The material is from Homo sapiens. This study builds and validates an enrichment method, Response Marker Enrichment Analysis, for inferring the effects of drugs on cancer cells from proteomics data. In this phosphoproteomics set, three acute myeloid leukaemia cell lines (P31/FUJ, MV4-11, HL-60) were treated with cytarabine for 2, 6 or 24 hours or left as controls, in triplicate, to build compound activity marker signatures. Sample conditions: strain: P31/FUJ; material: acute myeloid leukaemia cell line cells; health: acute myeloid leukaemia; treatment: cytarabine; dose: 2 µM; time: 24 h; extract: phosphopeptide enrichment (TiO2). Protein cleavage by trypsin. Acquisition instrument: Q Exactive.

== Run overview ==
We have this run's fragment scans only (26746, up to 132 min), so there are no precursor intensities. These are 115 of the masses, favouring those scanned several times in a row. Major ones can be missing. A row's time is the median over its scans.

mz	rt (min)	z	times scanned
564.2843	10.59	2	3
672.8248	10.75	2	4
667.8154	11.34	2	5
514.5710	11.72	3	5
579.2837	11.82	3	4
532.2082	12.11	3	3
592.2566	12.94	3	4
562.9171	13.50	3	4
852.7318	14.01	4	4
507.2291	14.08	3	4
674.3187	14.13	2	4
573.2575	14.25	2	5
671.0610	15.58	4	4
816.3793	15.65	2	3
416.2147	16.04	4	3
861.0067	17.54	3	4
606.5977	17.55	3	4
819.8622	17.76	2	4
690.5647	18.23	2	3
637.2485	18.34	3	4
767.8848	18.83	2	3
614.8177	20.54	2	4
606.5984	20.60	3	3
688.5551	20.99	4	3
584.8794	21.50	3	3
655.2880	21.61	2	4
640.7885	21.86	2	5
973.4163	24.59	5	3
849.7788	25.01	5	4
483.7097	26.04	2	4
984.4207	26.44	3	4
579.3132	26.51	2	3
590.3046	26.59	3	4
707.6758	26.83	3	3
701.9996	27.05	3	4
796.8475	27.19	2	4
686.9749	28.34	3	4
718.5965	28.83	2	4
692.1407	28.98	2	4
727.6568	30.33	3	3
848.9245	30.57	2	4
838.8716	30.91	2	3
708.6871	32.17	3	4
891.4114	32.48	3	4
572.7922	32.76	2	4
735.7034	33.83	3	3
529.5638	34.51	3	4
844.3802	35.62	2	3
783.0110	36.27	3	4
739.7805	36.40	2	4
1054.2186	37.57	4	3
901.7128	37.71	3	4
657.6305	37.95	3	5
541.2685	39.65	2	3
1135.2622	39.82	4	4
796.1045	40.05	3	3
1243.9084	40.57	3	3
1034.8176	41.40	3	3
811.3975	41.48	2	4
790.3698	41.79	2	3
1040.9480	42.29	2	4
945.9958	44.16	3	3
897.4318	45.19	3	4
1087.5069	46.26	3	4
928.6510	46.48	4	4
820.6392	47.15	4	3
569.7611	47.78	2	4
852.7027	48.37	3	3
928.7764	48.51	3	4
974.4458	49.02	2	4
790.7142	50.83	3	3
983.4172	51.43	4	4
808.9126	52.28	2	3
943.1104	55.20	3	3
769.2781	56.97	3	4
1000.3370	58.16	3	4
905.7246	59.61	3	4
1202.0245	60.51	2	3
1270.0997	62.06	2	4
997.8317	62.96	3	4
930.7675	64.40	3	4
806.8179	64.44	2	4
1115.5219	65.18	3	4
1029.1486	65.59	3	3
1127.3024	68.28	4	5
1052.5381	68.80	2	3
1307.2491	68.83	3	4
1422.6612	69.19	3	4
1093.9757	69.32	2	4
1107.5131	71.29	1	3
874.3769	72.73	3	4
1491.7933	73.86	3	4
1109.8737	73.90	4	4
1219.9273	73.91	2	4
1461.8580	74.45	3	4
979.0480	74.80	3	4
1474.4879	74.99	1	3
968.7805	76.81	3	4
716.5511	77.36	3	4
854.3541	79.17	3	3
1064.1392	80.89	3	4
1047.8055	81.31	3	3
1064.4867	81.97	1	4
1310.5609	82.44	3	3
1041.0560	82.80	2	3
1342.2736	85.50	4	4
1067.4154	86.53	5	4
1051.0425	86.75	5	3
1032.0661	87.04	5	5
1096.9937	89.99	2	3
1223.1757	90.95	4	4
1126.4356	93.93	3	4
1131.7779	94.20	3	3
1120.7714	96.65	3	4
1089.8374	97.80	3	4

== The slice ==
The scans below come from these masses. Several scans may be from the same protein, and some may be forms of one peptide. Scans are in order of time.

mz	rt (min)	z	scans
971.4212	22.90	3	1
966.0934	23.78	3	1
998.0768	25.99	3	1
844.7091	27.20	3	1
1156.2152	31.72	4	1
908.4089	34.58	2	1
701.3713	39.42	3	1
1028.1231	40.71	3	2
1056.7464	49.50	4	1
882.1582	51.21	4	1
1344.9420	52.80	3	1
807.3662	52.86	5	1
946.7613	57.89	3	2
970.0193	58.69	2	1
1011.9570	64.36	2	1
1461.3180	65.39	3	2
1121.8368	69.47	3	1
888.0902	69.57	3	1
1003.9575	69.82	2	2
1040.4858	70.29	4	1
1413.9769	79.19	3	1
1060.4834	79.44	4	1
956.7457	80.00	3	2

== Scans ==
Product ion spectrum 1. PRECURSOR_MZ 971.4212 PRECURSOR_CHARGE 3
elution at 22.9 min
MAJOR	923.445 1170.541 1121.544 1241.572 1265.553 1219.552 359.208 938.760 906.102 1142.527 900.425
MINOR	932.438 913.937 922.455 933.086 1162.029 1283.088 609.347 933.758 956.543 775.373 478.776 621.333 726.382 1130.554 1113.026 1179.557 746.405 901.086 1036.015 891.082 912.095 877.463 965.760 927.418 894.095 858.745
Assignments: y3 359.21; y8^2 478.78; y5 609.35; y13-H3PO4^2 726.38; y6 746.41; y13^2 775.37; precursor-H3PO4^3 938.76; y8 956.54; y21-H3PO4^2 1170.54; b14-H3PO4 1265.55
Putative peptide: SGSGSVGNGSSRYS(+79.97)PSQNS(+79.97)PIHHIPSR
Chance of being right: 15%
Also possible: S(+79.97)GSGSVGNGSSRYSPSQNS(+79.97)PIHHIPSR (10%); SGS(+79.97)GSVGNGSSRYSPSQNS(+79.97)PIHHIPSR (5%); SGSGS(+79.97)VGNGSSRYSPSQNS(+79.97)PIHHIPSR (5%); something unlisted (65%)

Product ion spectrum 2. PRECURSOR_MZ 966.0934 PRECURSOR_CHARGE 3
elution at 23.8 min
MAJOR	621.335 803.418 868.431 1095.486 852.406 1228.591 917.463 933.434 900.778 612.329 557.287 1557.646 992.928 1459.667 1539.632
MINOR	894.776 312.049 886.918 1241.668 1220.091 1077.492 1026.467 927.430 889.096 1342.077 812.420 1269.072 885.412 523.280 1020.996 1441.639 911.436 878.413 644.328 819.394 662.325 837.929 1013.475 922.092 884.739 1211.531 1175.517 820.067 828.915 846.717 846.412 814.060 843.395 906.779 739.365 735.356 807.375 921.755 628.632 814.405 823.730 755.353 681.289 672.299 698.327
Assignments: y5 523.28; y11-H2O^2 612.33; y11^2 621.34; y7 735.36; y13^2 755.35; y15-H3PO4^2 803.42; y15-H2O^2 843.40; y15^2 852.41; y16-H3PO4^2 886.92; b8 911.44; precursor-H3PO4^3 933.43; b9 1026.47; b10-H3PO4 1095.49; y20^2 1175.52; y11 1241.67; b14-H3PO4 1557.65
Putative peptide: MITNSLNHDS(+79.97)PPST(+79.97)PPRRPDTSTSK
Chance of being right: 65%
Also possible: MITNSLNHDS(+79.97)PPS(+79.97)TPPRRPDTSTSK (20%)

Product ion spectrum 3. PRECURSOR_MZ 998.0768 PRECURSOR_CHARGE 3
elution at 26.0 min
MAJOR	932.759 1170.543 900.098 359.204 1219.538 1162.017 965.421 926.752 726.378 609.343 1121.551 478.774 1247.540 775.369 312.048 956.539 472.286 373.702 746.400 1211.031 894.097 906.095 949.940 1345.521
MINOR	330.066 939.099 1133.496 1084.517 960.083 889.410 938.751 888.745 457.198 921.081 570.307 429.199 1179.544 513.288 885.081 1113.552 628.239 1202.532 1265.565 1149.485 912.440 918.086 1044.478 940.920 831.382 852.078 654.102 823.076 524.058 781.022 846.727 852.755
Assignments: y3 359.20; y6^2 373.70; b6-H3PO4 457.20; y4 472.29; y8^2 478.77; y9-H3PO4^2 513.29; y10-H3PO4^2 570.31; y5 609.34; y13-H3PO4^2 726.38; y6 746.40; y13^2 775.37; y8 956.54; precursor-H3PO4^3 965.42; y21-H3PO4^2 1170.54; y21-NH3^2 1211.03; y21^2 1219.54; b14-H3PO4 1345.52
Putative peptide: S(+79.97)GSGSVGNGSSRYS(+79.97)PSQNS(+79.97)PIHHIPSR
Chance of being right: 30%
Also possible: SGS(+79.97)GSVGNGSSRYS(+79.97)PSQNS(+79.97)PIHHIPSR (20%); SGSGS(+79.97)VGNGSSRYS(+79.97)PSQNS(+79.97)PIHHIPSR (10%); S(+79.97)GSGSVGNGSS(+79.97)RYSPSQNS(+79.97)PIHHIPSR (5%); something unlisted (35%)

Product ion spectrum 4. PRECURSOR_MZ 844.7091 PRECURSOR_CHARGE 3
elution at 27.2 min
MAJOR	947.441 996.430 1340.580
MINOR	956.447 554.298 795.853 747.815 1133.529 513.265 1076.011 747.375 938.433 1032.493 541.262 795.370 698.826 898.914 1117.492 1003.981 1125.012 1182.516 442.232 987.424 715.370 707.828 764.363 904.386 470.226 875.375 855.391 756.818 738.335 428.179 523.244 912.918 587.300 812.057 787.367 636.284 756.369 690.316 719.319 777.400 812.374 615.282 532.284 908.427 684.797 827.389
Assignments: b5 428.18; PDSGL internal 470.23; a6 513.27; b6-H2O 523.24; b6 541.26; y6 554.30; b9-H2O 764.36; y9-H3PO4 777.40; precursor-H3PO4^3 812.06; y19-H3PO4^2 855.39; y9 875.38; y20-H3PO4^2 898.91; y19^2 904.39; y21-H3PO4^2 947.44; y21-H2O^2 987.42; y21^2 996.43; y22-H3PO4^2 1003.98; y23-H3PO4^2 1032.49; y24-H3PO4^2 1076.01; y24^2 1125.01; y25-H3PO4^2 1133.53; y25^2 1182.52
Putative peptide: APDSGLPSGGGGRPGC(+57.02)AYPGS(+79.97)PGPGAR
Chance of being right: 90%
Also possible: -

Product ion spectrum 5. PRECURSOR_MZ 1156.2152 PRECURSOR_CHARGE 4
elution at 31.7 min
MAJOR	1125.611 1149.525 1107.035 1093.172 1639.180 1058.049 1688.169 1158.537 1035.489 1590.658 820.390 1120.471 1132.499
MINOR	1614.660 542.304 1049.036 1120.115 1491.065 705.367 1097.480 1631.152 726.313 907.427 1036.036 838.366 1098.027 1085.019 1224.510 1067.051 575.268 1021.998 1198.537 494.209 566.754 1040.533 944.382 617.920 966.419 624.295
Assignments: b5 542.30; b10-NH3^2 566.75; b10^2 575.27; b6 705.37; b7 820.39; y7 838.37; b8 907.43; y8 966.42; b9 1035.49; b10-NH3 1132.50; b10 1149.53; y10 1224.51; y25-H3PO4^2 1491.07; y14-H3PO4 1614.66; y29-H3PO4^2 1688.17
Putative peptide: RQSGLYDSQNPPTVNNC(+57.02)AQDRES(+79.97)PDGS(+79.97)YTEEQSQESEMK
Chance of being right: 50%
Also possible: RQSGLYDSQNPPTVNNC(+57.02)AQDRES(+79.97)PDGSYT(+79.97)EEQSQESEMK (20%); RQSGLYDSQNPPT(+79.97)VNNC(+57.02)AQDRES(+79.97)PDGSYTEEQSQESEMK (5%); something unlisted (25%)

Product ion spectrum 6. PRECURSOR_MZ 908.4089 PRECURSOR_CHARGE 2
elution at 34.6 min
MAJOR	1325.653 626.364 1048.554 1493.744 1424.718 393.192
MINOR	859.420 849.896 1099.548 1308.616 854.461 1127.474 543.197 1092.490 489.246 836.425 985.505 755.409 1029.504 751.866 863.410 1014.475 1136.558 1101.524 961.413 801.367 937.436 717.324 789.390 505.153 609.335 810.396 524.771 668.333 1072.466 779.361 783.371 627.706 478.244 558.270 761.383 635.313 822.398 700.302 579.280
Assignments: b4-H3PO4 393.19; y6-NH3 609.34; y6 626.36; y7 755.41; y8 854.46; precursor-H3PO4^2 859.42; y9 985.51; b10-H3PO4 1092.49; y10 1099.55; y12-NH3 1308.62; y12 1325.65; y13 1424.72; y14-H2O 1493.74
Putative peptide: S(+79.97)HSVPENMVEPPLSGR
Chance of being right: 60%
Also possible: SHS(+79.97)VPENMVEPPLSGR (30%)

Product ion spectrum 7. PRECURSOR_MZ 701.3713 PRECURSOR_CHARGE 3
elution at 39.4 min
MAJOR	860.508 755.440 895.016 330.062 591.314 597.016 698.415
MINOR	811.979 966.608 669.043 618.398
Assignments: y11^2 618.40; y12^2 698.42; y13^2 755.44; y14^2 811.98; y15^2 860.51; y16-H3PO4^2 895.02; y9 966.61
Putative peptide: SQS(+79.97)PINC(+57.02)IRPSVLGPLKR
Chance of being right: 90%
Also possible: -

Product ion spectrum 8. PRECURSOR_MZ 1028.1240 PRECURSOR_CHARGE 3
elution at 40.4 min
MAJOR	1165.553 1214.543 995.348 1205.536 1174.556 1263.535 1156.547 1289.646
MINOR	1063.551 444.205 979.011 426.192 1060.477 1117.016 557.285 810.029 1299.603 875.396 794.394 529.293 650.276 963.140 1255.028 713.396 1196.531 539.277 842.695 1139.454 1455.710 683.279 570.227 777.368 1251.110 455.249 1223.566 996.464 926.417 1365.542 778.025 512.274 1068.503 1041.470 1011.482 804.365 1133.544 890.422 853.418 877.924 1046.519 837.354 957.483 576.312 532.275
Assignments: b5-H2O 426.19; b5 444.21; a6 529.29; y9^2 532.28; b6-H2O 539.28; b6 557.29; y5 576.31; PPNPED internal 650.28; y13^2 777.37; y7 853.42; y9-NH3 1046.52; y18-H3PO4^2 1060.48; y9 1063.55; y21-H3PO4^2 1214.54; y21-NH3^2 1255.03; y21^2 1263.54; y11 1289.65; y23-H3PO4^2 1299.60; y13-H3PO4 1455.71
Putative peptide: TGDLGIPPNPEDRS(+79.97)PS(+79.97)PEPIYNSEGKR
Chance of being right: 90%
Also possible: -

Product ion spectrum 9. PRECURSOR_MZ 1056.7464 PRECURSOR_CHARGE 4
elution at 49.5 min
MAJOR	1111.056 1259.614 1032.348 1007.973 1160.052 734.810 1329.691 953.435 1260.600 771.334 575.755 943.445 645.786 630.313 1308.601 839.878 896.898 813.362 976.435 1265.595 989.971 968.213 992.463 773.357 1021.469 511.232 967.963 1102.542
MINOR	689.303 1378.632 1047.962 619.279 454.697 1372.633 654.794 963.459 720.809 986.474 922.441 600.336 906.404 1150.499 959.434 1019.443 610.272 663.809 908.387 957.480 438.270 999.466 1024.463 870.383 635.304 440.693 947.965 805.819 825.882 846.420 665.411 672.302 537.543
Assignments: PLNL internal 438.27; b8^2 454.70; b9^2 511.23; b10^2 575.76; b11-H2O^2 610.27; b11^2 619.28; b12-H2O^2 645.79; b12^2 654.79; y6-H3PO4 665.41; b13^2 734.81; b7 771.33; b15^2 839.88; b16^2 896.90; b8 908.39; b17^2 953.44; b9 1021.47; y20-H3PO4^2 1111.06; y20^2 1160.05; y24-H3PO4^2 1329.69; y11 1372.63
Putative peptide: DREGPTDHLESAC(+57.02)PLNLPLQNNHTAADMYLSPVRS(+79.97)PK
Chance of being right: 45%
Also possible: DREGPTDHLESAC(+57.02)PLNLPLQNNHTAADMYLS(+79.97)PVRSPK (30%); DREGPTDHLESAC(+57.02)PLNLPLQNNHTAADMY(+79.97)LSPVRSPK (10%)

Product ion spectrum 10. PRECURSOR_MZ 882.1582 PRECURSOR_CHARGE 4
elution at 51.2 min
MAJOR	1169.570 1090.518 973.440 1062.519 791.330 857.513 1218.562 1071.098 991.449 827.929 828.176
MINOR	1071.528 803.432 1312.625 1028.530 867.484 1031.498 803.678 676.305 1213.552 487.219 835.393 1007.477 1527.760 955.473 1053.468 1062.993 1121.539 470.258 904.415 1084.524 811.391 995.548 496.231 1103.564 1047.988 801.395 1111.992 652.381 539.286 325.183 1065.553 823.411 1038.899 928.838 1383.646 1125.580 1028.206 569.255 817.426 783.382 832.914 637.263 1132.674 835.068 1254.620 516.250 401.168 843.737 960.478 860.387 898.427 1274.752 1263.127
Assignments: y4 470.26; b8-H2O^2 487.22; b8^2 496.23; y5-H3PO4 539.29; PVQED internal 569.26; y5 637.26; b5 676.31; b6 791.33; b7 904.42; y9-H3PO4 955.47; b8-H2O 973.44; b8 991.45; y18-H3PO4^2 1007.48; y9 1053.47; a9 1062.52; y19-H3PO4^2 1071.53; y10-H3PO4 1084.52; b9 1090.52; y19-NH3^2 1111.99; b10-H2O 1169.57; y11-H3PO4 1213.55; y21^2 1218.56; y12-H3PO4 1312.63; y14-H3PO4 1527.76
Putative peptide: REDFQDISVPVQEDELSKVEESSEIS(+79.97)PEPK
Chance of being right: 90%
Also possible: -

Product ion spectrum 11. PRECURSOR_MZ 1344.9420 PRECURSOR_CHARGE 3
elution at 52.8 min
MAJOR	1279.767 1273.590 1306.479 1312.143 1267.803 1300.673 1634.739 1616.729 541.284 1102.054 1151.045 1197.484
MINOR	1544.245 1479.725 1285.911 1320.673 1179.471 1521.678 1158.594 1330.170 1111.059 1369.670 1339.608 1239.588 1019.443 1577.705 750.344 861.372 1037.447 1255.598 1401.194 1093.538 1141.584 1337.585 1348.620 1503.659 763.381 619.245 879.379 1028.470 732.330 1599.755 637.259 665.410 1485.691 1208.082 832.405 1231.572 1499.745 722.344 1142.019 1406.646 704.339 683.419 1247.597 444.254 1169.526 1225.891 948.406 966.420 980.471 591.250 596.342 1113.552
Assignments: b6-H2O 619.25; b6 637.26; y6-H3PO4 665.41; a7 722.34; b7-H2O 732.33; b7 750.34; y6 763.38; y7-H3PO4 832.41; b8-H2O 861.37; b8 879.38; b9-H2O 948.41; b9 966.42; b10-H2O 1019.44; b10 1037.45; y20-H3PO4^2 1151.05; b21^2 1169.53; b11-H2O 1179.47; b11 1197.48; y10-H3PO4 1239.59; b23^2 1255.60; y10 1337.59; b25-H2O^2 1339.61; b25^2 1348.62; y24-H3PO4^2 1369.67; b14-H2O 1503.66; b14 1521.68; y27^2 1577.71; b15-H2O 1616.73; b15 1634.74
Putative peptide: EGPTDHLESAC(+57.02)PLNLPLQNNHTAADMYLS(+79.97)PVRS(+79.97)PK
Chance of being right: 80%
Also possible: EGPTDHLESAC(+57.02)PLNLPLQNNHTAADMY(+79.97)LSPVRS(+79.97)PK (10%); something unlisted (10%)

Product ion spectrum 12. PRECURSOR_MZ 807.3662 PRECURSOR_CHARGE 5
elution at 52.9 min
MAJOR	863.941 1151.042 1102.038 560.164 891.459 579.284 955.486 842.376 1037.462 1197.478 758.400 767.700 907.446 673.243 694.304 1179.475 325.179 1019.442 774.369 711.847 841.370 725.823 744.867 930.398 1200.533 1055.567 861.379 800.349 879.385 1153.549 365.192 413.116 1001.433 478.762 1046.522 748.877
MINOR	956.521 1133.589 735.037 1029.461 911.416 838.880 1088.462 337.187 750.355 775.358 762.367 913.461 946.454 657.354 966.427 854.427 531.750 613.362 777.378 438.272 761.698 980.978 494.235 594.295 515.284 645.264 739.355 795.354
Assignments: PLNL internal 438.27; b7 750.36; y20^3 800.35; b8-H2O 861.38; b8 879.39; y7 930.40; b9 966.43; b10-H2O 1019.44; b10 1037.46; y20-H3PO4^2 1151.04; b11-H2O 1179.48; b11 1197.48
Putative peptide: EGPTDHLESAC(+57.02)PLNLPLQNNHTAADMYLS(+79.97)PVRS(+79.97)PK
Chance of being right: 50%
Also possible: something unlisted (50%)

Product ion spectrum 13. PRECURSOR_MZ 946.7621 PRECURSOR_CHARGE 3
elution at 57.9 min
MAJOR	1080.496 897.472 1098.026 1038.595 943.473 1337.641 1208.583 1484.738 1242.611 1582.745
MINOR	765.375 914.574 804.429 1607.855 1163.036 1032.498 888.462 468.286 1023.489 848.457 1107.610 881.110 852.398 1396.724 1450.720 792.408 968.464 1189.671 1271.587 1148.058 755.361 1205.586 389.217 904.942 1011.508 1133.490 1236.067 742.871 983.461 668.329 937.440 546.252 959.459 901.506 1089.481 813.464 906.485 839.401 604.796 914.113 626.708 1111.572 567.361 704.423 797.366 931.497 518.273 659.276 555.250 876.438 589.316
Assignments: b5-H3PO4 546.25; y10^2 604.80; y5 668.33; y6 765.38; y7 852.40; precursor-H3PO4^3 914.11; y16-H2O^2 959.46; y16^2 968.46; y8 983.46; y17-H2O^2 1023.49; y17^2 1032.50; y9 1080.50; y18^2 1098.03; y10 1208.58; y20^2 1236.07; y11 1337.64; y12 1450.72
Putative peptide: S(+79.97)LSFEMQQDELIEKPMSPMQYAR
Chance of being right: 55%
Also possible: SLS(+79.97)FEMQQDELIEKPMSPMQYAR (30%)

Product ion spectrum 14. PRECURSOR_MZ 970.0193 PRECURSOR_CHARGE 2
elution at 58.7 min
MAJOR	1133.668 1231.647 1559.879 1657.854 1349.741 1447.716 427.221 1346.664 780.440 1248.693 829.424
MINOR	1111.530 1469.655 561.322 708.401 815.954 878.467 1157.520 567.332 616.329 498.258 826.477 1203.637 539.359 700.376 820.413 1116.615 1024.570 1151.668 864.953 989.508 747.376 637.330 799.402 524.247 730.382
Assignments: PITD internal 427.22; y4 524.25; y5-H3PO4 539.36; y10-H3PO4^2 567.33; y10^2 616.33; y5 637.33; b7 708.40; y6-H2O 747.38; y14-H3PO4^2 780.44; y15-H3PO4^2 815.95; y14-H2O^2 820.41; y14^2 829.42; y15^2 864.95; y7 878.47; y8-NH3 989.51; y10-H3PO4 1133.67; y10 1231.65; y11-H3PO4 1248.69; y11 1346.66; y12-H3PO4 1349.74; y12 1447.72; y14-H3PO4 1559.88; y14 1657.85
Putative peptide: PLAPITDPQQLQLS(+79.97)PLK
Chance of being right: 98%
Also possible: -

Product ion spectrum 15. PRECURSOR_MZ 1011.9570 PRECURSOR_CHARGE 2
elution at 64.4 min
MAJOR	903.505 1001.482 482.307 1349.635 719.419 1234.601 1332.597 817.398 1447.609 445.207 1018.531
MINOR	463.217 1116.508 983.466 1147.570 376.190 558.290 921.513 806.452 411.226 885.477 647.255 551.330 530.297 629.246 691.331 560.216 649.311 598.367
Assignments: b3 376.19; b4-H2O 445.21; b4 463.22; y4 482.31; y5-H3PO4 551.33; b5-H2O 558.29; y5 649.31; b6 691.33; y7-H3PO4 719.42; y8-H3PO4 806.45; y7 817.40; y9-H3PO4 903.51; y9-H2O 983.47; y9 1001.48; y10-H3PO4 1018.53; y10 1116.51; y11-H3PO4 1147.57; y12-H3PO4 1234.60; y12 1332.60; y13-H3PO4 1349.64; y13 1447.61
Putative peptide: DLFSLDSEDPSPAS(+79.97)PPLR
Chance of being right: 99%
Also possible: -

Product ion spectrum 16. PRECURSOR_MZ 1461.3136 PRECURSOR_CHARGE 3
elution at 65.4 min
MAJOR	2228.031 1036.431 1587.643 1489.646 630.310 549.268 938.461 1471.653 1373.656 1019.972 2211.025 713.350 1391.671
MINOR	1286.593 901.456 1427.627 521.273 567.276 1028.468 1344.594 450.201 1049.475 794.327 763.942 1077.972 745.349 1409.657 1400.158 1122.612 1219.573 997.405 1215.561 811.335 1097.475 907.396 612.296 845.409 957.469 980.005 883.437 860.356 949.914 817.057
Assignments: PEGPSV internal 567.28; y5-H2O 612.30; y5 630.31; y6-H3PO4 713.35; y13^2 794.33; y6 811.34; b8-H2O 883.44; b8 901.46; y8-H3PO4 938.46; y19-H3PO4^2 1028.47; y8 1036.43; b11 1215.56; b12 1286.59; y13-H3PO4 1489.65; y13 1587.64; b21 2228.03
Putative peptide: FATSLPHFPGC(+57.02)AGPTEDELSLPEGPSVPSS(+79.97)SLPQT(+79.97)PEQEK via the M+1 peak
Chance of being right: 25%
Also possible: FATSLPHFPGC(+57.02)AGPTEDELSLPEGPSVPS(+79.97)SSLPQT(+79.97)PEQEK via the M+1 peak (25%); FATSLPHFPGC(+57.02)AGPTEDELSLPEGPSVPSSS(+79.97)LPQT(+79.97)PEQEK via the M+1 peak (10%); something unlisted (40%)

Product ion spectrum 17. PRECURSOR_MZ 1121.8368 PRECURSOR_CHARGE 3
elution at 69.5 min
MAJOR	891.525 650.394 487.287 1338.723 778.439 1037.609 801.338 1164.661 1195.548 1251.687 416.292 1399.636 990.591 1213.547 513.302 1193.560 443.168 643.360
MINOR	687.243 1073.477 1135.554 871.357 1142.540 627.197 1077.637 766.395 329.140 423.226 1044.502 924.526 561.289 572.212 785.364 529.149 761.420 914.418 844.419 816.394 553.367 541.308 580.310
Assignments: y4 416.29; y9-NH3^2 487.29; y6 650.39; PETDED internal 687.24; y7-NH3 761.42; y7 778.44; b8 785.36; y8 891.53; b9 914.42; y9 990.59; y10 1077.64; b11 1142.54; y11 1164.66; b12-H2O 1195.55; b12 1213.55; y12 1251.69; y13 1338.72; b13 1399.64
Putative peptide: LGATPETDEDLAWDS(+79.97)DNDSSSSVLQYAGVLK
Chance of being right: 85%
Also possible: something unlisted (15%)

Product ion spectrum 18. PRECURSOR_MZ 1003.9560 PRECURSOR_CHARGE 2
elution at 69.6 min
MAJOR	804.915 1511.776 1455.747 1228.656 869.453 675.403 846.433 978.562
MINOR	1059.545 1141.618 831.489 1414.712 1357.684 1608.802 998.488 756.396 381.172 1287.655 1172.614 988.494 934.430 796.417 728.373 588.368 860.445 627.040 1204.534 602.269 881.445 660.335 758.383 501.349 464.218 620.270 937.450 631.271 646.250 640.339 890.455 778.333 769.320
Assignments: nothing assigned
Putative peptide: no reliable match

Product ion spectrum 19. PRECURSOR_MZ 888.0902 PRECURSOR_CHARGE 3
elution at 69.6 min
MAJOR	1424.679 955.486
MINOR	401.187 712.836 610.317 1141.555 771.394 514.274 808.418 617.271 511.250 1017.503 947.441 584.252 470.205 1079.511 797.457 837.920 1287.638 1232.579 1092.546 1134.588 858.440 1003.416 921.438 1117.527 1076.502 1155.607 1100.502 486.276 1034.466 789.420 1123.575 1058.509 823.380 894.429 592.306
Assignments: PGEW internal 470.21; PTSPQ internal 511.25; PTSPQV internal 610.32; y13^2 712.84; y7 771.39; y8 858.44; y9 955.49; y19^2 1017.50; y10-H2O 1123.58; y10 1141.56; y13 1424.68
Putative peptide: SM(+15.99)S(+79.97)LIPTSPQVPGEWPSPEELGAR via the M+1 peak
Chance of being right: 40%
Also possible: S(+79.97)M(+15.99)SLIPTSPQVPGEWPSPEELGAR via the M+1 peak (40%); SM(+15.99)SLIPTS(+79.97)PQVPGEWPSPEELGAR via the M+1 peak (10%); something unlisted (10%)

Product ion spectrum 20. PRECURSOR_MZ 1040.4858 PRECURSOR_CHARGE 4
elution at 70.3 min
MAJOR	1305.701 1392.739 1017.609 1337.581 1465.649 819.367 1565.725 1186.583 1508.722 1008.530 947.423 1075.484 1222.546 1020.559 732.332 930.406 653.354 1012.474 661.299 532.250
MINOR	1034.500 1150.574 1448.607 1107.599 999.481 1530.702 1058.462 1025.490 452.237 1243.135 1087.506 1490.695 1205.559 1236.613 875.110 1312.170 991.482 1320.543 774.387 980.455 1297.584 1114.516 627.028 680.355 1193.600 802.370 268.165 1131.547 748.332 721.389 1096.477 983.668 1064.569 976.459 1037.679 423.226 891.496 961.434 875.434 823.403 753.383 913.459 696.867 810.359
Assignments: b3 268.17; y4 532.25; y5 661.30; b8 721.39; y6 732.33; y7 819.37; b10 891.50; y8-NH3 930.41; y8 947.42; y9-NH3 1058.46; y9 1075.48; y21^2 1205.56; y10 1222.55; b13 1236.61; y11-NH3 1320.54; y11 1337.58; y12-NH3 1448.61; y12 1465.65; b16-H2O 1490.70; b16 1508.72; b17 1565.73
Putative peptide: GPLPSPTAGLEESSGQGPSS(+79.97)PVALLGQVQDFQQSAEC(+57.02)QPK
Chance of being right: 85%
Also possible: something unlisted (15%)

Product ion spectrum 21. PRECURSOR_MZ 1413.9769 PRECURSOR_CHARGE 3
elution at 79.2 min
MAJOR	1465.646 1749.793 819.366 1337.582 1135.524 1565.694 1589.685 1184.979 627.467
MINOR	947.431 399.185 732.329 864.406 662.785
Assignments: y6 732.33; y7 819.37; y8 947.43; y11 1337.58; y12 1465.65; y15 1749.79
Putative peptide: GPLPS(+79.97)PTAGLEESSGQGPSS(+79.97)PVALLGQVQDFQQSAEC(+57.02)QPK via the M+1 peak
Chance of being right: 25%
Also possible: GPLPS(+79.97)PTAGLEESSGQGPS(+79.97)SPVALLGQVQDFQQSAEC(+57.02)QPK via the M+1 peak (5%); GPLPSPTAGLEES(+79.97)SGQGPSS(+79.97)PVALLGQVQDFQQSAEC(+57.02)QPK via the M+1 peak (5%); GPLPSPTAGLEESSGQGPS(+79.97)S(+79.97)PVALLGQVQDFQQSAEC(+57.02)QPK via the M+1 peak (5%); something unlisted (60%)

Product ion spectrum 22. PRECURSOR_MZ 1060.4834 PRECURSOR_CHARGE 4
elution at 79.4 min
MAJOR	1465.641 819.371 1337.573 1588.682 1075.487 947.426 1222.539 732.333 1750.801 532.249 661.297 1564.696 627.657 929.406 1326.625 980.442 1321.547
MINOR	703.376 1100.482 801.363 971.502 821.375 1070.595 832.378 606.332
Assignments: y4 532.25; y5 661.30; b8-H3PO4 703.38; y6 732.33; b8 801.36; y7 819.37; y8-H2O 929.41; y8 947.43; y9 1075.49; b11 1100.48; y10 1222.54; y11 1337.57; y12 1465.64; y13 1564.70; b16 1588.68
Putative peptide: GPLPS(+79.97)PTAGLEESSGQGPSS(+79.97)PVALLGQVQDFQQSAEC(+57.02)QPK
Chance of being right: 40%
Also possible: GPLPS(+79.97)PTAGLEESSGQGPS(+79.97)SPVALLGQVQDFQQSAEC(+57.02)QPK (10%); GPLPS(+79.97)PTAGLEES(+79.97)SGQGPSSPVALLGQVQDFQQSAEC(+57.02)QPK (5%); GPLPS(+79.97)PTAGLEESS(+79.97)GQGPSSPVALLGQVQDFQQSAEC(+57.02)QPK (5%); something unlisted (40%)

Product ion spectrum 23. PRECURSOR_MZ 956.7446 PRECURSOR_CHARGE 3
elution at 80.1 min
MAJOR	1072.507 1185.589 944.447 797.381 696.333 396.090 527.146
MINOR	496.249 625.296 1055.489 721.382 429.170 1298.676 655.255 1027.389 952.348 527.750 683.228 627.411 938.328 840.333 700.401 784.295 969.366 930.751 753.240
Assignments: NAEN internal 429.17; y4 496.25; y9-H2O^2 527.75; y5 625.30; y6 696.33; y7 797.38; y8 944.45; y9-NH3 1055.49; y9 1072.51; y10 1185.59; y11 1298.68
Putative peptide: S(+79.97)PM(+15.99)MPENAENEGDALLQFTAEFSSR via the M+1 peak
Chance of being right: 40%
Also possible: S(+79.97)PMM(+15.99)PENAENEGDALLQFTAEFSSR via the M+1 peak (40%); something unlisted (20%)

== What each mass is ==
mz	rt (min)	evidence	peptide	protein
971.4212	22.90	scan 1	SGSGSVGNGSSRYS(+79.97)PSQNS(+79.97)PIHHIPSR (only a guess)	BCLAF1, if the peptide is right
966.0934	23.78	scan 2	MITNSLNHDS(+79.97)PPST(+79.97)PPRRPDTSTSK (site uncertain)	C19orf47
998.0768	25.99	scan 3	S(+79.97)GSGSVGNGSSRYS(+79.97)PSQNS(+79.97)PIHHIPSR (only a guess)	BCLAF1, if the peptide is right
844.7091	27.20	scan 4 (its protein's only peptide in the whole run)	APDSGLPSGGGGRPGC(+57.02)AYPGS(+79.97)PGPGAR	FBXO46 (rests on one peptide)
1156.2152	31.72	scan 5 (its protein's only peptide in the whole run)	RQSGLYDSQNPPTVNNC(+57.02)AQDRES(+79.97)PDGS(+79.97)YTEEQSQESEMK (only a guess)	FNBP1, if the peptide is right (rests on one peptide)
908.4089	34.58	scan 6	S(+79.97)HSVPENMVEPPLSGR (site uncertain)	PLEKHG3
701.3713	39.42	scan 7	SQS(+79.97)PINC(+57.02)IRPSVLGPLKR	PABIR1
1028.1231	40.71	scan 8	TGDLGIPPNPEDRS(+79.97)PS(+79.97)PEPIYNSEGKR	SF1
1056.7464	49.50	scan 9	DREGPTDHLESAC(+57.02)PLNLPLQNNHTAADMYLSPVRS(+79.97)PK (site uncertain)	RB1
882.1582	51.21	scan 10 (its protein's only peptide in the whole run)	REDFQDISVPVQEDELSKVEESSEIS(+79.97)PEPK	USP1 (rests on one peptide)
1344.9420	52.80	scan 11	EGPTDHLESAC(+57.02)PLNLPLQNNHTAADMYLS(+79.97)PVRS(+79.97)PK (site uncertain)	RB1
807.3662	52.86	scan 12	EGPTDHLESAC(+57.02)PLNLPLQNNHTAADMYLS(+79.97)PVRS(+79.97)PK (uncertain)	RB1, if the peptide is right
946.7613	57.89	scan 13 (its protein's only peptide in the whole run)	S(+79.97)LSFEMQQDELIEKPMSPMQYAR (site uncertain)	IVNS1ABP (rests on one peptide)
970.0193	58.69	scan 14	PLAPITDPQQLQLS(+79.97)PLK	RRM2
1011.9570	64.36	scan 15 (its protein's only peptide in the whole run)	DLFSLDSEDPSPAS(+79.97)PPLR	PAGR1 (rests on one peptide)
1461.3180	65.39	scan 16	FATSLPHFPGC(+57.02)AGPTEDELSLPEGPSVPSS(+79.97)SLPQT(+79.97)PEQEK via the M+1 peak (only a guess)	WDR62, if the peptide is right
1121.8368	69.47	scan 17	LGATPETDEDLAWDS(+79.97)DNDSSSSVLQYAGVLK	C19orf47
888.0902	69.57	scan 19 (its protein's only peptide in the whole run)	SM(+15.99)S(+79.97)LIPTSPQVPGEWPSPEELGAR via the M+1 peak (site uncertain)	SAMD4B (rests on one peptide)
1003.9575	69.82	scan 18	unassigned	-
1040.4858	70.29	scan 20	GPLPSPTAGLEESSGQGPSS(+79.97)PVALLGQVQDFQQSAEC(+57.02)QPK	PLEKHG3
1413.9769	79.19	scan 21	GPLPS(+79.97)PTAGLEESSGQGPSS(+79.97)PVALLGQVQDFQQSAEC(+57.02)QPK via the M+1 peak (only a guess)	PLEKHG3, if the peptide is right
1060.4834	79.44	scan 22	GPLPS(+79.97)PTAGLEESSGQGPSS(+79.97)PVALLGQVQDFQQSAEC(+57.02)QPK (only a guess)	PLEKHG3, if the peptide is right
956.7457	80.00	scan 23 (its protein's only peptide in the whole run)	S(+79.97)PM(+15.99)MPENAENEGDALLQFTAEFSSR via the M+1 peak (site uncertain)	FAF1 (rests on one peptide)

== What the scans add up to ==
- Scans 2 and 17: 2 peptides of Uncharacterized protein C19orf47 (C19orf47, Q8N9M1). These scans cover residues 142-166 and 266-296 of its 422 residues.
- Scans 6 and 20: 2 peptides of Pleckstrin homology domain-containing family G member 3 (PLEKHG3, A1L390). These scans cover residues 1079-1094 and 1150-1189 of its 1219 residues. Scans 21 and 22 may belong here too.
- Scans 9 and 11: 2 peptides of Retinoblastoma-associated protein (RB1, P06400). These scans cover residues 578-614 of its 928 residues. Scan 12 may belong here too.